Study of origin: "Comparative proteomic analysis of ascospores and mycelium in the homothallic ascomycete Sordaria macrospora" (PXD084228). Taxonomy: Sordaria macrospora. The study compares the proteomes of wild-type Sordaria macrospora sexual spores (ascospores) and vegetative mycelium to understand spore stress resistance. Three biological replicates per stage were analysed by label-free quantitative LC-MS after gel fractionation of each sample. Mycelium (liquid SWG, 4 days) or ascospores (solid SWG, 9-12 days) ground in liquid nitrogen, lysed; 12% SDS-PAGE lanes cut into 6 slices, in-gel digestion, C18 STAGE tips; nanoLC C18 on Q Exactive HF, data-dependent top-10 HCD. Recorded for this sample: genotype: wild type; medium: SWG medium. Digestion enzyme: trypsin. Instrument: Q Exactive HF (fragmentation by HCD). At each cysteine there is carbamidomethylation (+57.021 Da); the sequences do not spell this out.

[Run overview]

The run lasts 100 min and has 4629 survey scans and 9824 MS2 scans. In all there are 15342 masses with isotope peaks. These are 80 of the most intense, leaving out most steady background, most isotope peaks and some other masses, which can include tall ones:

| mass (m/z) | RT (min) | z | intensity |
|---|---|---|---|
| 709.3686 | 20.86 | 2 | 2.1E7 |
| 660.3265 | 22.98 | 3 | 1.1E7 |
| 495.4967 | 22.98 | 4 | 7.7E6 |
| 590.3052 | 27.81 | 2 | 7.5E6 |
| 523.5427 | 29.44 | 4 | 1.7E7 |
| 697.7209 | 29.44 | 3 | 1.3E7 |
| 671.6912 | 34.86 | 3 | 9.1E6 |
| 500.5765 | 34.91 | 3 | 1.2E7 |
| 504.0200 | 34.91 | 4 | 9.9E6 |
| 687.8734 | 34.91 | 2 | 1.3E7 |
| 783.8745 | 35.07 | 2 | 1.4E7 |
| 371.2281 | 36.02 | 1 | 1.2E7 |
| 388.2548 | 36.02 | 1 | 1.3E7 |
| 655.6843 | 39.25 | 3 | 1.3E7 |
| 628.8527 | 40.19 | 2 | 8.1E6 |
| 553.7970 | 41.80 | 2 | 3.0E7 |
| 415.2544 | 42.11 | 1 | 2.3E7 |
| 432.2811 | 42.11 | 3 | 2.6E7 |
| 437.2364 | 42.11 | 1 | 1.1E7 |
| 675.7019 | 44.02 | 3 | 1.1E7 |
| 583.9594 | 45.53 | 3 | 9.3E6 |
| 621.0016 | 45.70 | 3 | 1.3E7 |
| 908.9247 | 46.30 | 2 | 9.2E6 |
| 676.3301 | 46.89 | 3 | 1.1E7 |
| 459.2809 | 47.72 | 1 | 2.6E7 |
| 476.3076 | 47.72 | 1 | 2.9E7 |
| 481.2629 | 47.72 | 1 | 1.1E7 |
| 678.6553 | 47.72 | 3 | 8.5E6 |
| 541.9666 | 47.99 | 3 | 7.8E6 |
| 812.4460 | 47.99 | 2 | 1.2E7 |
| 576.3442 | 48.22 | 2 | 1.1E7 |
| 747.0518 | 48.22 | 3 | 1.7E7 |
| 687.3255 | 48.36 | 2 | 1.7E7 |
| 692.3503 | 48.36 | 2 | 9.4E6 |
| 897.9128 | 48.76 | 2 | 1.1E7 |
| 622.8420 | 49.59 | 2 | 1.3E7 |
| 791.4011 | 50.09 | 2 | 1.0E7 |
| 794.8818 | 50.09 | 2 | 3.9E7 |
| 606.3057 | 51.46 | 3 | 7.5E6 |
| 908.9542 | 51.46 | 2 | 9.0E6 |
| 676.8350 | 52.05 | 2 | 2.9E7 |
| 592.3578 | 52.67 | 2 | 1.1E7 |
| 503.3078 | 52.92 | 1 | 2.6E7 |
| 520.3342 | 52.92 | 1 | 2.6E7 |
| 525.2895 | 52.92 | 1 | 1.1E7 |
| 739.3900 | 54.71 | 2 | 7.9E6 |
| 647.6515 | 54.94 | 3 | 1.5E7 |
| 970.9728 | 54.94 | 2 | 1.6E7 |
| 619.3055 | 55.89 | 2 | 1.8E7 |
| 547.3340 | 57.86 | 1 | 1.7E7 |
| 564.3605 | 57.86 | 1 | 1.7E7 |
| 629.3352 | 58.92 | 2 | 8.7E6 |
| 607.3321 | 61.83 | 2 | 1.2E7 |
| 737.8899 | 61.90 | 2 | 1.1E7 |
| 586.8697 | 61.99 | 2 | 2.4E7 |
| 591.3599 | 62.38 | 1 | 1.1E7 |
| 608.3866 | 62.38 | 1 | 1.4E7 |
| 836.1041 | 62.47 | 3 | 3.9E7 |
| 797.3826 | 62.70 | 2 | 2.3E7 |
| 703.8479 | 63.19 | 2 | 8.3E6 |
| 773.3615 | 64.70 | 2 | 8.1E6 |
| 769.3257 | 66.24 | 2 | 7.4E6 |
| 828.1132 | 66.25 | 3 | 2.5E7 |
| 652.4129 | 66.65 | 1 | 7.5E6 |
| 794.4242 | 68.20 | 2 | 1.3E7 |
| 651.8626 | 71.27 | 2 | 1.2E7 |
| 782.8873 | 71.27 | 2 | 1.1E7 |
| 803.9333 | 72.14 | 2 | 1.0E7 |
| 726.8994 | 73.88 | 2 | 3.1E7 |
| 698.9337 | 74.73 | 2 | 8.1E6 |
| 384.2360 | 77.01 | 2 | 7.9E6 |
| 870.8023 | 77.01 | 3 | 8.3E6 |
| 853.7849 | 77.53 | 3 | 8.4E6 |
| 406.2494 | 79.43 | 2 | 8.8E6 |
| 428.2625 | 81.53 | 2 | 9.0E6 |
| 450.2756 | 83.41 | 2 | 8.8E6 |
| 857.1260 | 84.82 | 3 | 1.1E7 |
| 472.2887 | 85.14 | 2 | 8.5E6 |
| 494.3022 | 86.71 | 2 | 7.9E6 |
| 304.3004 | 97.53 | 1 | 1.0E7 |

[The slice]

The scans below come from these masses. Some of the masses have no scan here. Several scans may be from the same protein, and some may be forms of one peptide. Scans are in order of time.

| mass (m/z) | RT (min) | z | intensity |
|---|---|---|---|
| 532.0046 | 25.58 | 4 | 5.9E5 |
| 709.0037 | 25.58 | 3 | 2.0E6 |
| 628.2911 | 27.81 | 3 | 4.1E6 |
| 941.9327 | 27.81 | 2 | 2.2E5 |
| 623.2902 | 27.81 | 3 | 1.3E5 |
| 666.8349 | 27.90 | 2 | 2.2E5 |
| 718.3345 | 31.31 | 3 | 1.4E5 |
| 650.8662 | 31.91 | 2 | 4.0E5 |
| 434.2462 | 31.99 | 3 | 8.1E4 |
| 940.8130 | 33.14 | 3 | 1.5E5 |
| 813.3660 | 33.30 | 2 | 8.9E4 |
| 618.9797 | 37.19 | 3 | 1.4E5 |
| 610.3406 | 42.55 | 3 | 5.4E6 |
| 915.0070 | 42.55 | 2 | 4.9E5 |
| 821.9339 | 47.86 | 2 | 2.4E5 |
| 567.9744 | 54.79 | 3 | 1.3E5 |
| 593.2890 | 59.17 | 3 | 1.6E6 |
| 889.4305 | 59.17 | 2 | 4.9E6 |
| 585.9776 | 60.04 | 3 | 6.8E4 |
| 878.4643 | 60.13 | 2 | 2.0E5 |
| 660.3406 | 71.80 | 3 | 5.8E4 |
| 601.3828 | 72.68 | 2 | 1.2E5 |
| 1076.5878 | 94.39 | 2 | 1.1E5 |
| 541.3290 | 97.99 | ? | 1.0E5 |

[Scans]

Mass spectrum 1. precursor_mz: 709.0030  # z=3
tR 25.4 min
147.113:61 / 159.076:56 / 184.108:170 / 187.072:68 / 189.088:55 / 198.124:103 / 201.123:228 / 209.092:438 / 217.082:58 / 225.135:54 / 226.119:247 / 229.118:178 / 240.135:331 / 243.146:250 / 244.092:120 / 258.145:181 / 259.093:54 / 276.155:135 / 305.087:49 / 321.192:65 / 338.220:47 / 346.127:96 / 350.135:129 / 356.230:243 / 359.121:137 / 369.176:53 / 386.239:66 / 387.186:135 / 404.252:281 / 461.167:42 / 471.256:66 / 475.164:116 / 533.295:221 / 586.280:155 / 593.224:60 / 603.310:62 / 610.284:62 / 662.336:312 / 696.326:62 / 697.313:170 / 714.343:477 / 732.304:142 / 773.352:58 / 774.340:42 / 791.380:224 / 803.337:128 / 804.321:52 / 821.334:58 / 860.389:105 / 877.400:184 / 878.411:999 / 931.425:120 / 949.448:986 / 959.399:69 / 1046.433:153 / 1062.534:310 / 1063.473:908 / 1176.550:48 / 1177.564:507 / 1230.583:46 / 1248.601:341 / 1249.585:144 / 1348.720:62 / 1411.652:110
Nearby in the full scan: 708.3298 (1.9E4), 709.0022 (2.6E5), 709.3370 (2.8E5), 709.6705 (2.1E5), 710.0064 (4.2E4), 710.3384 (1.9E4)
Assignments:
mz,ion
147.113,y1
276.155,y2
404.252,y3
533.295,y4
662.336,y5
791.380,y6
878.411,y7
949.448,y8
1062.534,y9
1177.564,y10
1248.601,y11
1411.652,y12
243.146,b2
356.230,b3
471.256,b4
586.280,b5
714.343,b6
877.400,b7
1063.473,b9
1176.550,b10
258.145,y2-H2O
386.239,y3-H2O
387.186,y6-H2O²⁺
225.135,b2-H2O
226.119,b2-NH3
338.220,b3-H2O
696.326,b6-H2O
697.313,b6-NH3
860.389,b7-NH3
931.425,b8-NH3
1046.433,b9-NH3
159.076,internal AS
187.072,internal AD
189.088,internal SE-CO
201.123,internal LD-CO
217.082,internal SE
229.118,internal LD
244.092,internal DQ
259.093,internal EE
346.127,internal SEE
350.135,internal YAD
359.121,internal DDQ
475.164,internal SEEE
Match: NKLDDQYADLASEEEKEK
Reliability: very high, 99%
From: Heat shock protein Hsp88 (SMACR_01721, A0A8S8ZYJ1)

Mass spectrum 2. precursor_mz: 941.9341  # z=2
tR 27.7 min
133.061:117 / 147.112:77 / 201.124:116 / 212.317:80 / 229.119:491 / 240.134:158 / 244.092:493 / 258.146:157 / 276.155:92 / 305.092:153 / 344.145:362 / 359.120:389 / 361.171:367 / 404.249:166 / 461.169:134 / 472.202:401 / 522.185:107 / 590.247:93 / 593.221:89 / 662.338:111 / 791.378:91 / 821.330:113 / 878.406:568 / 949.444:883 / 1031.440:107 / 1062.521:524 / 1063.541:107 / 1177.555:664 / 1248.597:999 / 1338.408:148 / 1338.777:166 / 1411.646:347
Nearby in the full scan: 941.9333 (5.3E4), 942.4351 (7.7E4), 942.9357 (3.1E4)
Compared with scan 1, the neutral mass is about 242.13 Da lighter. The peaks in common include scan 1's y5, y6, y7, y8, y9, y10, y11 and y12. Moved by the same mass: scan 1's b4 to 229.119 (b2 here), b5 to 344.145 (b3 here), b6 to 472.202 (b4 here), b9 to 821.330 (b7 here).
Assignments:
mz,ion
147.112,y1
276.155,y2
404.249,y3
662.338,y5
791.378,y6
878.406,y7
949.444,y8
1062.521,y9
1177.555,y10
1248.597,y11
1411.646,y12
229.119,b2
344.145,b3
472.202,b4
821.330,b7
258.146,y2-H2O
201.124,a2
244.092,internal DQ
359.120,internal DDQ
522.185,internal DDQY
Match: LDDQYADLASEEEKEK
Reliability: very high, 99%
From: Heat shock protein Hsp88 (SMACR_01721, A0A8S8ZYJ1)

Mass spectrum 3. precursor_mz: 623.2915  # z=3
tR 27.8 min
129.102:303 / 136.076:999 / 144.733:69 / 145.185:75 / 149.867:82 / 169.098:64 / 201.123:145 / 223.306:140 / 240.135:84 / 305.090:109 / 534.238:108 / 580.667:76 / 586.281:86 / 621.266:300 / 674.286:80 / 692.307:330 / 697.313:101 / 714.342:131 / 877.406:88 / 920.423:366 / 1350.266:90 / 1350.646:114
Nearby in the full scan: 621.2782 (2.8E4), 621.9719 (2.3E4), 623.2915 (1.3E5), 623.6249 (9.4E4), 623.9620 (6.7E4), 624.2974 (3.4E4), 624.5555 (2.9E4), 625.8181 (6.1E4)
Against scan 1, the neutral mass is about 257.13 Da lighter. Recurring here: that scan's b5, b6 and b7. Moved by the same mass: that scan's y6 to 534.238 (y4 here), y7 to 621.266 (y5 here), y8 to 692.307 (y6 here), y10 to 920.423 (y8 here).
Assignments:
mz,ion
534.238,y4
621.266,y5
692.307,y6
920.423,y8
586.281,b5
714.342,b6
877.406,b7
129.102,y1-H2O
674.286,y6-H2O
697.313,b6-NH3
136.076,immonium Y
Match: NKLDDQYADLASEEEK
Reliability: high, 90%
From: Heat shock protein Hsp88 (SMACR_01721, A0A8S8ZYJ1)

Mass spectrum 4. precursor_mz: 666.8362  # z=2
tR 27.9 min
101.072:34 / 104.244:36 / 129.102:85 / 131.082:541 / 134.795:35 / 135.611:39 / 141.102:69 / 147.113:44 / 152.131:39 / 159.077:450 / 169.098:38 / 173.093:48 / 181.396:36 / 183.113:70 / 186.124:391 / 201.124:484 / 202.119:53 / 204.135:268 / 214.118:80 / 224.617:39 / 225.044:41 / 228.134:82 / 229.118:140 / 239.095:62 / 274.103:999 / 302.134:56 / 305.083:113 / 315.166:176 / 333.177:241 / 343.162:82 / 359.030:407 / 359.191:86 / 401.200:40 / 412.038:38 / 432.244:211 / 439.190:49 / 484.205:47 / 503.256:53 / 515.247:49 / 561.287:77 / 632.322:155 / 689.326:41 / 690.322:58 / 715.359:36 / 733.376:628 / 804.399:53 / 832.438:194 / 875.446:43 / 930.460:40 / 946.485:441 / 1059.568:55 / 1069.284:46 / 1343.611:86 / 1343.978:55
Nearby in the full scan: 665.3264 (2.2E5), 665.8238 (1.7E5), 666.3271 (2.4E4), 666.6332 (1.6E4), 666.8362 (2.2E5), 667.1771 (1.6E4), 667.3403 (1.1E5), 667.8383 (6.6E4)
Assignments:
mz,ion
147.113,y1
204.135,y2
333.177,y3
432.244,y4
561.287,y5
632.322,y6
733.376,y7
832.438,y8
946.485,y9
1059.568,y10
159.077,b2
274.103,b3
129.102,y1-H2O
186.124,y2-H2O
315.166,y3-H2O
715.359,y7-H2O
484.205,b5-NH3
131.082,a2
173.093,internal TA
183.113,internal VT-H2O
201.124,internal VT
214.118,internal NV
228.134,internal IN
229.118,internal DI
302.134,internal TAE
343.162,internal DIN
401.200,internal VTAE
Match: SADINVTAEVEGK
Reliability: very high, 99%
From: Beta-mannosidase B (SMACR_01576, A0A8S8ZWR7)

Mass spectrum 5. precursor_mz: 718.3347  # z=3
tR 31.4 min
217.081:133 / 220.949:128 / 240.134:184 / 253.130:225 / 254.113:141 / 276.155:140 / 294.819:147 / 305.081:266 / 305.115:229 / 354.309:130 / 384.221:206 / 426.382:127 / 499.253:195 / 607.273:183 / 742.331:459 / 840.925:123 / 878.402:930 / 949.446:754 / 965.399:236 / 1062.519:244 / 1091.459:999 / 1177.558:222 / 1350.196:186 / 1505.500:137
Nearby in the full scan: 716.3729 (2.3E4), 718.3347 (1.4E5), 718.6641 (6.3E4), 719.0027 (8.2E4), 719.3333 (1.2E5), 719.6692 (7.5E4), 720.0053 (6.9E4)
Assignments:
mz,ion
276.155,y2
878.402,y7
949.446,y8
1062.519,y9
1177.558,y10
384.221,b3
499.253,b4
742.331,b6
1091.459,b9
253.130,b2-H2O
254.113,b2-NH3
217.081,internal SE
Match: (+27.99)-NKLDDQYADLASEEEKEK
Reliability: low, 40%
Could also be: none of these, low, 60%
From: Heat shock protein Hsp88 (SMACR_01721, A0A8S8ZYJ1), if the peptide is right

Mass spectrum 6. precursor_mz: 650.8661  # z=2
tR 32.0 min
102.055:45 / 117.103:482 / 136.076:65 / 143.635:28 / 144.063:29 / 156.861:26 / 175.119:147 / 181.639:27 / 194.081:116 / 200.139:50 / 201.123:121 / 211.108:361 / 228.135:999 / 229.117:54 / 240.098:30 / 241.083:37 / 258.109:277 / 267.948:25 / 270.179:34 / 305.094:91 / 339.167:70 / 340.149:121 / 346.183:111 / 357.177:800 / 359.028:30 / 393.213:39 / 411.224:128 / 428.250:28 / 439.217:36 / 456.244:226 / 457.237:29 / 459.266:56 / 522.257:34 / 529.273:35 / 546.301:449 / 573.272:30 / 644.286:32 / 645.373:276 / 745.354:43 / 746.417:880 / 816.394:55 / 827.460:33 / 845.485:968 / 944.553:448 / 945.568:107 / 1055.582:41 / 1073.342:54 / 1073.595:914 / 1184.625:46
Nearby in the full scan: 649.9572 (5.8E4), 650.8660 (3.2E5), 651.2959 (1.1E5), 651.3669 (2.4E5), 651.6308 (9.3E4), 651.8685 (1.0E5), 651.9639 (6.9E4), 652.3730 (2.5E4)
Assignments:
mz,ion
175.119,y1
346.183,y3
459.266,y4
546.301,y5
645.373,y6
746.417,y7
845.485,y8
944.553,y9
1073.595,y10
228.135,b2
357.177,b3
456.244,b4
529.273,y5-NH3
1055.582,y10-H2O
1184.625,y11-NH3
211.108,b2-NH3
339.167,b3-H2O
340.149,b3-NH3
439.217,b4-NH3
200.139,a2
428.250,a4
201.123,internal VT
229.117,internal EV
240.098,internal QE-H2O
258.109,internal QE
102.055,immonium E
Match: VQEVVTVSLGNR
Reliability: very high, 99%
From: Uncharacterized protein (SMACR_01474, A0A8S8ZUC3)

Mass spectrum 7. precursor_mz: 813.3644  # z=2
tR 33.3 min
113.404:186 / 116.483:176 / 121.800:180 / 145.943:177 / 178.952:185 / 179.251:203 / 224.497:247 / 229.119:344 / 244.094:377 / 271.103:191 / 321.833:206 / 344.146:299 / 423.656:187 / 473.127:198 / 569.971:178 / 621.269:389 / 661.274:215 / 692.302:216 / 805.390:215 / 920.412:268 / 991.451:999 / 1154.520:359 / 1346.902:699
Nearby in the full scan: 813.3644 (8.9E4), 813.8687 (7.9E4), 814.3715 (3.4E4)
Relative to scan 3, this peptide measures about 242.14 Da lighter. Shared peaks include that scan's y5, y6 and y8. Moved by the same mass: that scan's b5 to 344.146 (b3 here).
Assignments:
mz,ion
621.269,y5
692.302,y6
805.390,y7
920.412,y8
991.451,y9
1154.520,y10
229.119,b2
344.146,b3
244.094,internal DQ
Match: LDDQYADLASEEEK
Reliability: very high, 99%
From: Heat shock protein Hsp88 (SMACR_01721, A0A8S8ZYJ1)

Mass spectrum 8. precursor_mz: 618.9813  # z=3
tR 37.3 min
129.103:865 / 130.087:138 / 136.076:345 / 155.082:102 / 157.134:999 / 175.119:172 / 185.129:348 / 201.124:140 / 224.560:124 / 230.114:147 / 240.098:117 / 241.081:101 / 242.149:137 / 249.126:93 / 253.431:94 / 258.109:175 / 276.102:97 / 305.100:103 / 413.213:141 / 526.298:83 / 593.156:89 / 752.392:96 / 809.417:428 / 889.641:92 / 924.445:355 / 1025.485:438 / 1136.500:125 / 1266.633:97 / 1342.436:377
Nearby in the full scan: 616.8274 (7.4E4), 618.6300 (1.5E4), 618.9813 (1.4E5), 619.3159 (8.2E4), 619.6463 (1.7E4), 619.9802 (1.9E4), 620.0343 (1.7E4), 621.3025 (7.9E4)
Assignments:
mz,ion
413.213,y3
526.298,y4
752.392,y6
809.417,y7
924.445,y8
1025.485,y9
1266.633,y11
185.129,b2
129.103,y1-H2O
130.087,y1-NH3
157.134,a2
155.082,internal GP
230.114,internal QT
240.098,internal QE-H2O
242.149,internal IQ
258.109,internal QE
Match: AIQEFLQTDGPELHEK
Reliability: very high, 99%
From: Choline/carnitine acyltransferase domain-containing protein (SMACR_02348, A0A8S9A183)

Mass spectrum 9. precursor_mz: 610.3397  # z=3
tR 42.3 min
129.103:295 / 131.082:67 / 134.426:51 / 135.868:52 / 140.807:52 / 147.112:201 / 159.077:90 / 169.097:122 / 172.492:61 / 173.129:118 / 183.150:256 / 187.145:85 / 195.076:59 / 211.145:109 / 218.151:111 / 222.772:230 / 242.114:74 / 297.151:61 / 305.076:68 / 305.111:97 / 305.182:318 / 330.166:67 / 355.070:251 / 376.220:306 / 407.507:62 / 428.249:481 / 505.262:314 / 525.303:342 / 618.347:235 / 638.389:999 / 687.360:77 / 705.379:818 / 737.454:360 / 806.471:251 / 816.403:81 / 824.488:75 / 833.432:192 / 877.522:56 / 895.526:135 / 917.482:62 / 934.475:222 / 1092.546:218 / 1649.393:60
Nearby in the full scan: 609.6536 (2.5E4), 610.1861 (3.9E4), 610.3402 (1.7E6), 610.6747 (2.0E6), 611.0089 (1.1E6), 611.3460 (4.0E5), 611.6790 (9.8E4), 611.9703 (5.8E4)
Assignments:
mz,ion
147.112,y1
218.151,y2
305.182,y3
376.220,y4
505.262,y5
618.347,y6
705.379,y7
833.432,y8
934.475,y9
1092.546,y11
428.249,b4
525.303,b5
638.389,b6
737.454,b7
824.488,b8
895.526,b9
129.103,y1-H2O
687.360,y7-H2O
816.403,y8-NH3
169.097,b2-NH3
297.151,b3-H2O
806.471,b8-H2O
877.522,b9-H2O
131.082,internal SA-CO
159.077,internal SA
183.150,internal LP-CO
211.145,internal LP
330.166,internal SLE
Match: KGELPIVSATQSLEASAK
Reliability: very high, 99%
From: Heat shock protein Hsp88 (SMACR_01721, A0A8S8ZYJ1)

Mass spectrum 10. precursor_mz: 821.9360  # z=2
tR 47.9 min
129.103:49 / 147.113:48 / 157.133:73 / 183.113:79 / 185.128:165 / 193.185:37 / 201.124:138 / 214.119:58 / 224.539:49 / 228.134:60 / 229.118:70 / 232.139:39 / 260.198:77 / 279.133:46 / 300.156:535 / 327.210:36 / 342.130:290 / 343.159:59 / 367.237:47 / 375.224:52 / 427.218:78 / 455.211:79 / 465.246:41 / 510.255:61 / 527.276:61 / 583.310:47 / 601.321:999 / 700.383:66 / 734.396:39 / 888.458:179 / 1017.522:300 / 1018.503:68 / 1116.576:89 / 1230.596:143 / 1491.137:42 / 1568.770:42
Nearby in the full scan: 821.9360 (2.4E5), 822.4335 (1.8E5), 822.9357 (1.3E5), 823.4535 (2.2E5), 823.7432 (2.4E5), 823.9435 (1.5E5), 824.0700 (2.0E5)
Assignments:
mz,ion
147.113,y1
260.198,y2
375.224,y3
601.321,y5
700.383,y6
888.458,y8
1017.522,y9
1116.576,y10
185.128,b2
300.156,b3
527.276,b5
129.103,y1-H2O
583.310,y5-H2O
510.255,b5-NH3
157.133,a2
183.113,internal TV-H2O
201.124,internal TV
214.119,internal NV
228.134,internal LN
229.118,internal DL
342.130,internal PED
343.159,internal DLN
427.218,internal TVPE
455.211,internal PEDL
Match: LADLNVESTVPEDLK
Reliability: very high, 99%
From: Beta-mannosidase B (SMACR_01576, A0A8S8ZWR7)

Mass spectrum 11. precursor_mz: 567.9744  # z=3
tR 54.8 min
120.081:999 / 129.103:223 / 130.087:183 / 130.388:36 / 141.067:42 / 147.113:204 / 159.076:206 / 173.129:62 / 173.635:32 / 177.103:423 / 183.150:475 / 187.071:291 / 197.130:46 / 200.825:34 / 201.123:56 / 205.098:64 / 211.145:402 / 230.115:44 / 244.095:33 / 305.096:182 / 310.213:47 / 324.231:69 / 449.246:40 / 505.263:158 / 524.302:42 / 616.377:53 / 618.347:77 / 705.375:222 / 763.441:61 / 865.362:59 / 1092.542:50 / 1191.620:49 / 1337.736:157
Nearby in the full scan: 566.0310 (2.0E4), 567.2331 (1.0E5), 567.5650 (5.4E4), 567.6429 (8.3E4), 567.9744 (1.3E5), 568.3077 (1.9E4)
Assignments:
mz,ion
147.113,y1
505.263,y5
618.347,y6
705.375,y7
1092.542,y11
1191.620,y12
187.071,b2
129.103,y1-H2O
130.087,y1-NH3
201.123,y2-NH3
159.076,a2
230.115,internal ASA
310.213,internal PIV
Match: GELPIVSATQSLEASAK via the M+1 peak
Reliability: high, 90%
From: Heat shock protein Hsp88 (SMACR_01721, A0A8S8ZYJ1)

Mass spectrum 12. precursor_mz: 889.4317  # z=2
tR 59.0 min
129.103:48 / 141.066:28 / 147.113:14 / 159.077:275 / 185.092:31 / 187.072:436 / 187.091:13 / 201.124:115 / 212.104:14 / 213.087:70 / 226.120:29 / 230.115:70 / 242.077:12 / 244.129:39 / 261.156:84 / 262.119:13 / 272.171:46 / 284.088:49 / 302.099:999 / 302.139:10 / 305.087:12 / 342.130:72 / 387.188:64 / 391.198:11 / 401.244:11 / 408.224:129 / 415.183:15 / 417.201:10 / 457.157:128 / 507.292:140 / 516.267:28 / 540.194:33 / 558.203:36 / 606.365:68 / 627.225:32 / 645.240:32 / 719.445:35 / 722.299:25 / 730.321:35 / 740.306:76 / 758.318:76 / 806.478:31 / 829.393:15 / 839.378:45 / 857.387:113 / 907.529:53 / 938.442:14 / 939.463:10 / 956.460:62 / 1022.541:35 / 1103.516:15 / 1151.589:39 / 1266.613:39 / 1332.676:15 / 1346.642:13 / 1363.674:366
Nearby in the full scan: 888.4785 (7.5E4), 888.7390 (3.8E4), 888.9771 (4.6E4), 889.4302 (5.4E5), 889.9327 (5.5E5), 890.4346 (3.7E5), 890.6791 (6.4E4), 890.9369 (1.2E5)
Assignments:
mz,ion
147.113,y1
261.156,y2
408.224,y3
507.292,y4
606.365,y5
719.445,y6
806.478,y7
907.529,y8
1022.541,y9
1151.589,y10
1266.613,y11
1363.674,y12
187.072,b2
302.099,b3
415.183,b4
129.103,y1-H2O
244.129,y2-NH3
391.198,y3-NH3
1346.642,y12-NH3
284.088,b3-H2O
159.077,a2
387.188,a4
185.092,internal PD-CO
201.124,internal SL
213.087,internal PD
262.119,internal FN
342.130,internal PDE
417.201,internal DTSL
457.157,internal PDED
558.203,internal PDEDT
645.240,internal PDEDTS
Match: DADIPDEDTSLVVFNK
Reliability: very high, 99%
From: Heat shock protein Hsp88 (SMACR_01721, A0A8S8ZYJ1)

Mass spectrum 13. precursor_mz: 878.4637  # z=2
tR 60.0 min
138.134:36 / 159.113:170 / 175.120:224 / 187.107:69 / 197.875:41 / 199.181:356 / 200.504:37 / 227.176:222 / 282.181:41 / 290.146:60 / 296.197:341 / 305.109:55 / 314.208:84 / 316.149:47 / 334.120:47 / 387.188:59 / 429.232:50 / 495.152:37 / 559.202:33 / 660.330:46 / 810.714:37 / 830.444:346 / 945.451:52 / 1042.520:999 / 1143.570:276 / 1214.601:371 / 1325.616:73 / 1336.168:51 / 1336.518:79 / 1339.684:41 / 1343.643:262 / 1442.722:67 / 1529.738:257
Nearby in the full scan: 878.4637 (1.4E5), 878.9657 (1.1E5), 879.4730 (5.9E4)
Assignments:
mz,ion
175.120,y1
290.146,y2
660.330,y5
830.444,y7
1042.520,y9
1143.570,y10
1214.601,y11
1343.643,y12
1442.722,y13
1529.738,y14
227.176,b2
314.208,b3
296.197,b3-H2O
199.181,a2
159.113,internal SV-CO
187.107,internal SV
316.149,internal SVE
387.188,internal SVEA
429.232,internal LSVE
Match: ILSVEATPDGLQLEDR
Reliability: very high, 99%
From: Uncharacterized protein (SMACR_01474, A0A8S8ZUC3)

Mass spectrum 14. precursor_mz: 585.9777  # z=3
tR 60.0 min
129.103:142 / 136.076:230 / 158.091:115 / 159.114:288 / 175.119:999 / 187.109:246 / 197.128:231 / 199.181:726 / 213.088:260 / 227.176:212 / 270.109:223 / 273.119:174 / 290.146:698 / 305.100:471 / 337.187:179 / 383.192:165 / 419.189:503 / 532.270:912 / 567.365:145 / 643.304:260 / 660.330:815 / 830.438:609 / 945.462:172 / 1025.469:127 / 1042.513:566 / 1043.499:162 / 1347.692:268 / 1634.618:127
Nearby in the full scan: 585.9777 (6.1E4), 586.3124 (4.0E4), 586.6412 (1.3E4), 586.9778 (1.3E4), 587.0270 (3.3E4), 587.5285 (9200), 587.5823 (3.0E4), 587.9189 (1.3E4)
Same neutral mass as scan 13, at another charge and at about the same time. The peaks in common include scan 13's b2, y1, y2, y5, y7 and y9.
Assignments:
mz,ion
175.119,y1
290.146,y2
419.189,y3
532.270,y4
660.330,y5
830.438,y7
945.462,y8
1042.513,y9
227.176,b2
158.091,y1-NH3
273.119,y2-NH3
643.304,y5-NH3
199.181,a2
159.114,internal SV-CO
187.109,internal SV
213.088,internal PD
270.109,internal PDG
383.192,internal PDGL
Match: ILSVEATPDGLQLEDR
Reliability: very high, 99%
From: Uncharacterized protein (SMACR_01474, A0A8S8ZUC3)

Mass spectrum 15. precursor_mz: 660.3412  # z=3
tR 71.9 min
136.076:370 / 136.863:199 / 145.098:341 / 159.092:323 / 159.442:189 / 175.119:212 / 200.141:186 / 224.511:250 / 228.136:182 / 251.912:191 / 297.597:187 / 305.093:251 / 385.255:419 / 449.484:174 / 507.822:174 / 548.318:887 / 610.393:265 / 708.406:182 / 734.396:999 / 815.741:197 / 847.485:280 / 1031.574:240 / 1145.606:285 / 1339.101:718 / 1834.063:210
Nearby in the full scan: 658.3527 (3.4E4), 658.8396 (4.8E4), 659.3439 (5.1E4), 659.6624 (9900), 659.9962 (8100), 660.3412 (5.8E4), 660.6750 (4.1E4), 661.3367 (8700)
Assignments:
mz,ion
175.119,y1
385.255,y3
548.318,y4
734.396,y5
847.485,y6
1031.574,y8
1145.606,y9
145.098,a2
228.136,internal NL
136.076,immonium Y
159.092,immonium W
Match: ATASFNLENPSLWYPIR
Reliability: high, 90%
From: Beta-mannosidase B (SMACR_01576, A0A8S8ZWR7)

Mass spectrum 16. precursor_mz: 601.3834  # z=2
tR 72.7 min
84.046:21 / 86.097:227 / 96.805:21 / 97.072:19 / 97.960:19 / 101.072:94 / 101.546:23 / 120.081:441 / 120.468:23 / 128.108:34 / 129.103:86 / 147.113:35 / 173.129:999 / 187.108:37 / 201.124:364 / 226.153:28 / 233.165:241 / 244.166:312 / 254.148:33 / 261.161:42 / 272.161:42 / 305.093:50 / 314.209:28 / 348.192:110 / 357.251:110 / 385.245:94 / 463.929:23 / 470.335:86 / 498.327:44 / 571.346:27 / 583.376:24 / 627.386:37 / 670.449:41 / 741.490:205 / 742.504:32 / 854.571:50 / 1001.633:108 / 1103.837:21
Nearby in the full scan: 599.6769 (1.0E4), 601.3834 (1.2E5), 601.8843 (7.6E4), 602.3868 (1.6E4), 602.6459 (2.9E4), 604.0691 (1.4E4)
Assignments:
mz,ion
147.113,y1
244.166,y2
357.251,y3
470.335,y4
670.449,y6
741.490,y7
854.571,y8
1001.633,y9
201.124,b2
348.192,b3
129.103,y1-H2O
226.153,y2-H2O
173.129,a2
233.165,internal FI-CO
254.148,internal IAS-H2O
261.161,internal FI
272.161,internal IAS
314.209,internal SLL
385.245,internal IASL
86.097,immonium L/I
120.081,immonium F
Match: TVFIASLLLPK
Reliability: very high, 99%
From: Uncharacterized protein (SMACR_01474, A0A8S8ZUC3)

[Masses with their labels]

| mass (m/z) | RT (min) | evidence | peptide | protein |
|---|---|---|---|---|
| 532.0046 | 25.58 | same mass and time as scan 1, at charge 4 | NKLDDQYADLASEEEKEK | Heat shock protein Hsp88 (A0A8S8ZYJ1) |
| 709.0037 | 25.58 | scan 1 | NKLDDQYADLASEEEKEK | Heat shock protein Hsp88 (A0A8S8ZYJ1) |
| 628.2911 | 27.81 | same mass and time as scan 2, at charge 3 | LDDQYADLASEEEKEK | Heat shock protein Hsp88 (A0A8S8ZYJ1) |
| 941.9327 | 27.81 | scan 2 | LDDQYADLASEEEKEK | Heat shock protein Hsp88 (A0A8S8ZYJ1) |
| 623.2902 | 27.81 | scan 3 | NKLDDQYADLASEEEK | Heat shock protein Hsp88 (A0A8S8ZYJ1) |
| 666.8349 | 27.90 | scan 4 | SADINVTAEVEGK | Beta-mannosidase B (A0A8S8ZWR7) |
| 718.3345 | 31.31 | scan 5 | (+27.99)-NKLDDQYADLASEEEKEK (only a guess) | Heat shock protein Hsp88 (A0A8S8ZYJ1), if the peptide is right |
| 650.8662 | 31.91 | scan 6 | VQEVVTVSLGNR | Uncharacterized protein (A0A8S8ZUC3) |
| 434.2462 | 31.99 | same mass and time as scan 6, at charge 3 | VQEVVTVSLGNR | Uncharacterized protein (A0A8S8ZUC3) |
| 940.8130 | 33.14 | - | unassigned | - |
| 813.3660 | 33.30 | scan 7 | LDDQYADLASEEEK | Heat shock protein Hsp88 (A0A8S8ZYJ1) |
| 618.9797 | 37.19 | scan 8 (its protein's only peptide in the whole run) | AIQEFLQTDGPELHEK | Choline/carnitine acyltransferase domain-containing protein (A0A8S9A183) (rests on one peptide) |
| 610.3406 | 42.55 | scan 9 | KGELPIVSATQSLEASAK | Heat shock protein Hsp88 (A0A8S8ZYJ1) |
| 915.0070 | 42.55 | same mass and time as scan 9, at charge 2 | KGELPIVSATQSLEASAK | Heat shock protein Hsp88 (A0A8S8ZYJ1) |
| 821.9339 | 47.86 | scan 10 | LADLNVESTVPEDLK | Beta-mannosidase B (A0A8S8ZWR7) |
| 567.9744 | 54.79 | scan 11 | GELPIVSATQSLEASAK via the M+1 peak | Heat shock protein Hsp88 (A0A8S8ZYJ1) |
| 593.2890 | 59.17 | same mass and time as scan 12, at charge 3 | DADIPDEDTSLVVFNK | Heat shock protein Hsp88 (A0A8S8ZYJ1) |
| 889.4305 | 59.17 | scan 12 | DADIPDEDTSLVVFNK | Heat shock protein Hsp88 (A0A8S8ZYJ1) |
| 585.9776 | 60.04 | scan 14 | ILSVEATPDGLQLEDR | Uncharacterized protein (A0A8S8ZUC3) |
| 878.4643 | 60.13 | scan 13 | ILSVEATPDGLQLEDR | Uncharacterized protein (A0A8S8ZUC3) |
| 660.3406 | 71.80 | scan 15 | ATASFNLENPSLWYPIR | Beta-mannosidase B (A0A8S8ZWR7) |
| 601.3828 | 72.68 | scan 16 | TVFIASLLLPK | Uncharacterized protein (A0A8S8ZUC3) |
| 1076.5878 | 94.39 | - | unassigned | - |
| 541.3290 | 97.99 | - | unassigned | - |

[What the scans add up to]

- Scans 1, 2, 3, 7, 9, 11 and 12: 7 peptides of Heat shock protein Hsp88 (SMACR_01721, A0A8S8ZYJ1). These scans cover residues 407-422, 534-551 and 587-604 of its 707 residues. Scan 5 may belong here too.
- Scans 4, 10 and 15: 3 peptides of Beta-mannosidase B (SMACR_01576, A0A8S8ZWR7). These scans cover residues 195-222 and 249-265 of its 857 residues.
- Scans 6, 13, 14 and 16: 3 peptides of Uncharacterized protein (SMACR_01474, A0A8S8ZUC3). These scans cover residues 2-12, 364-379 and 874-885 of its 911 residues.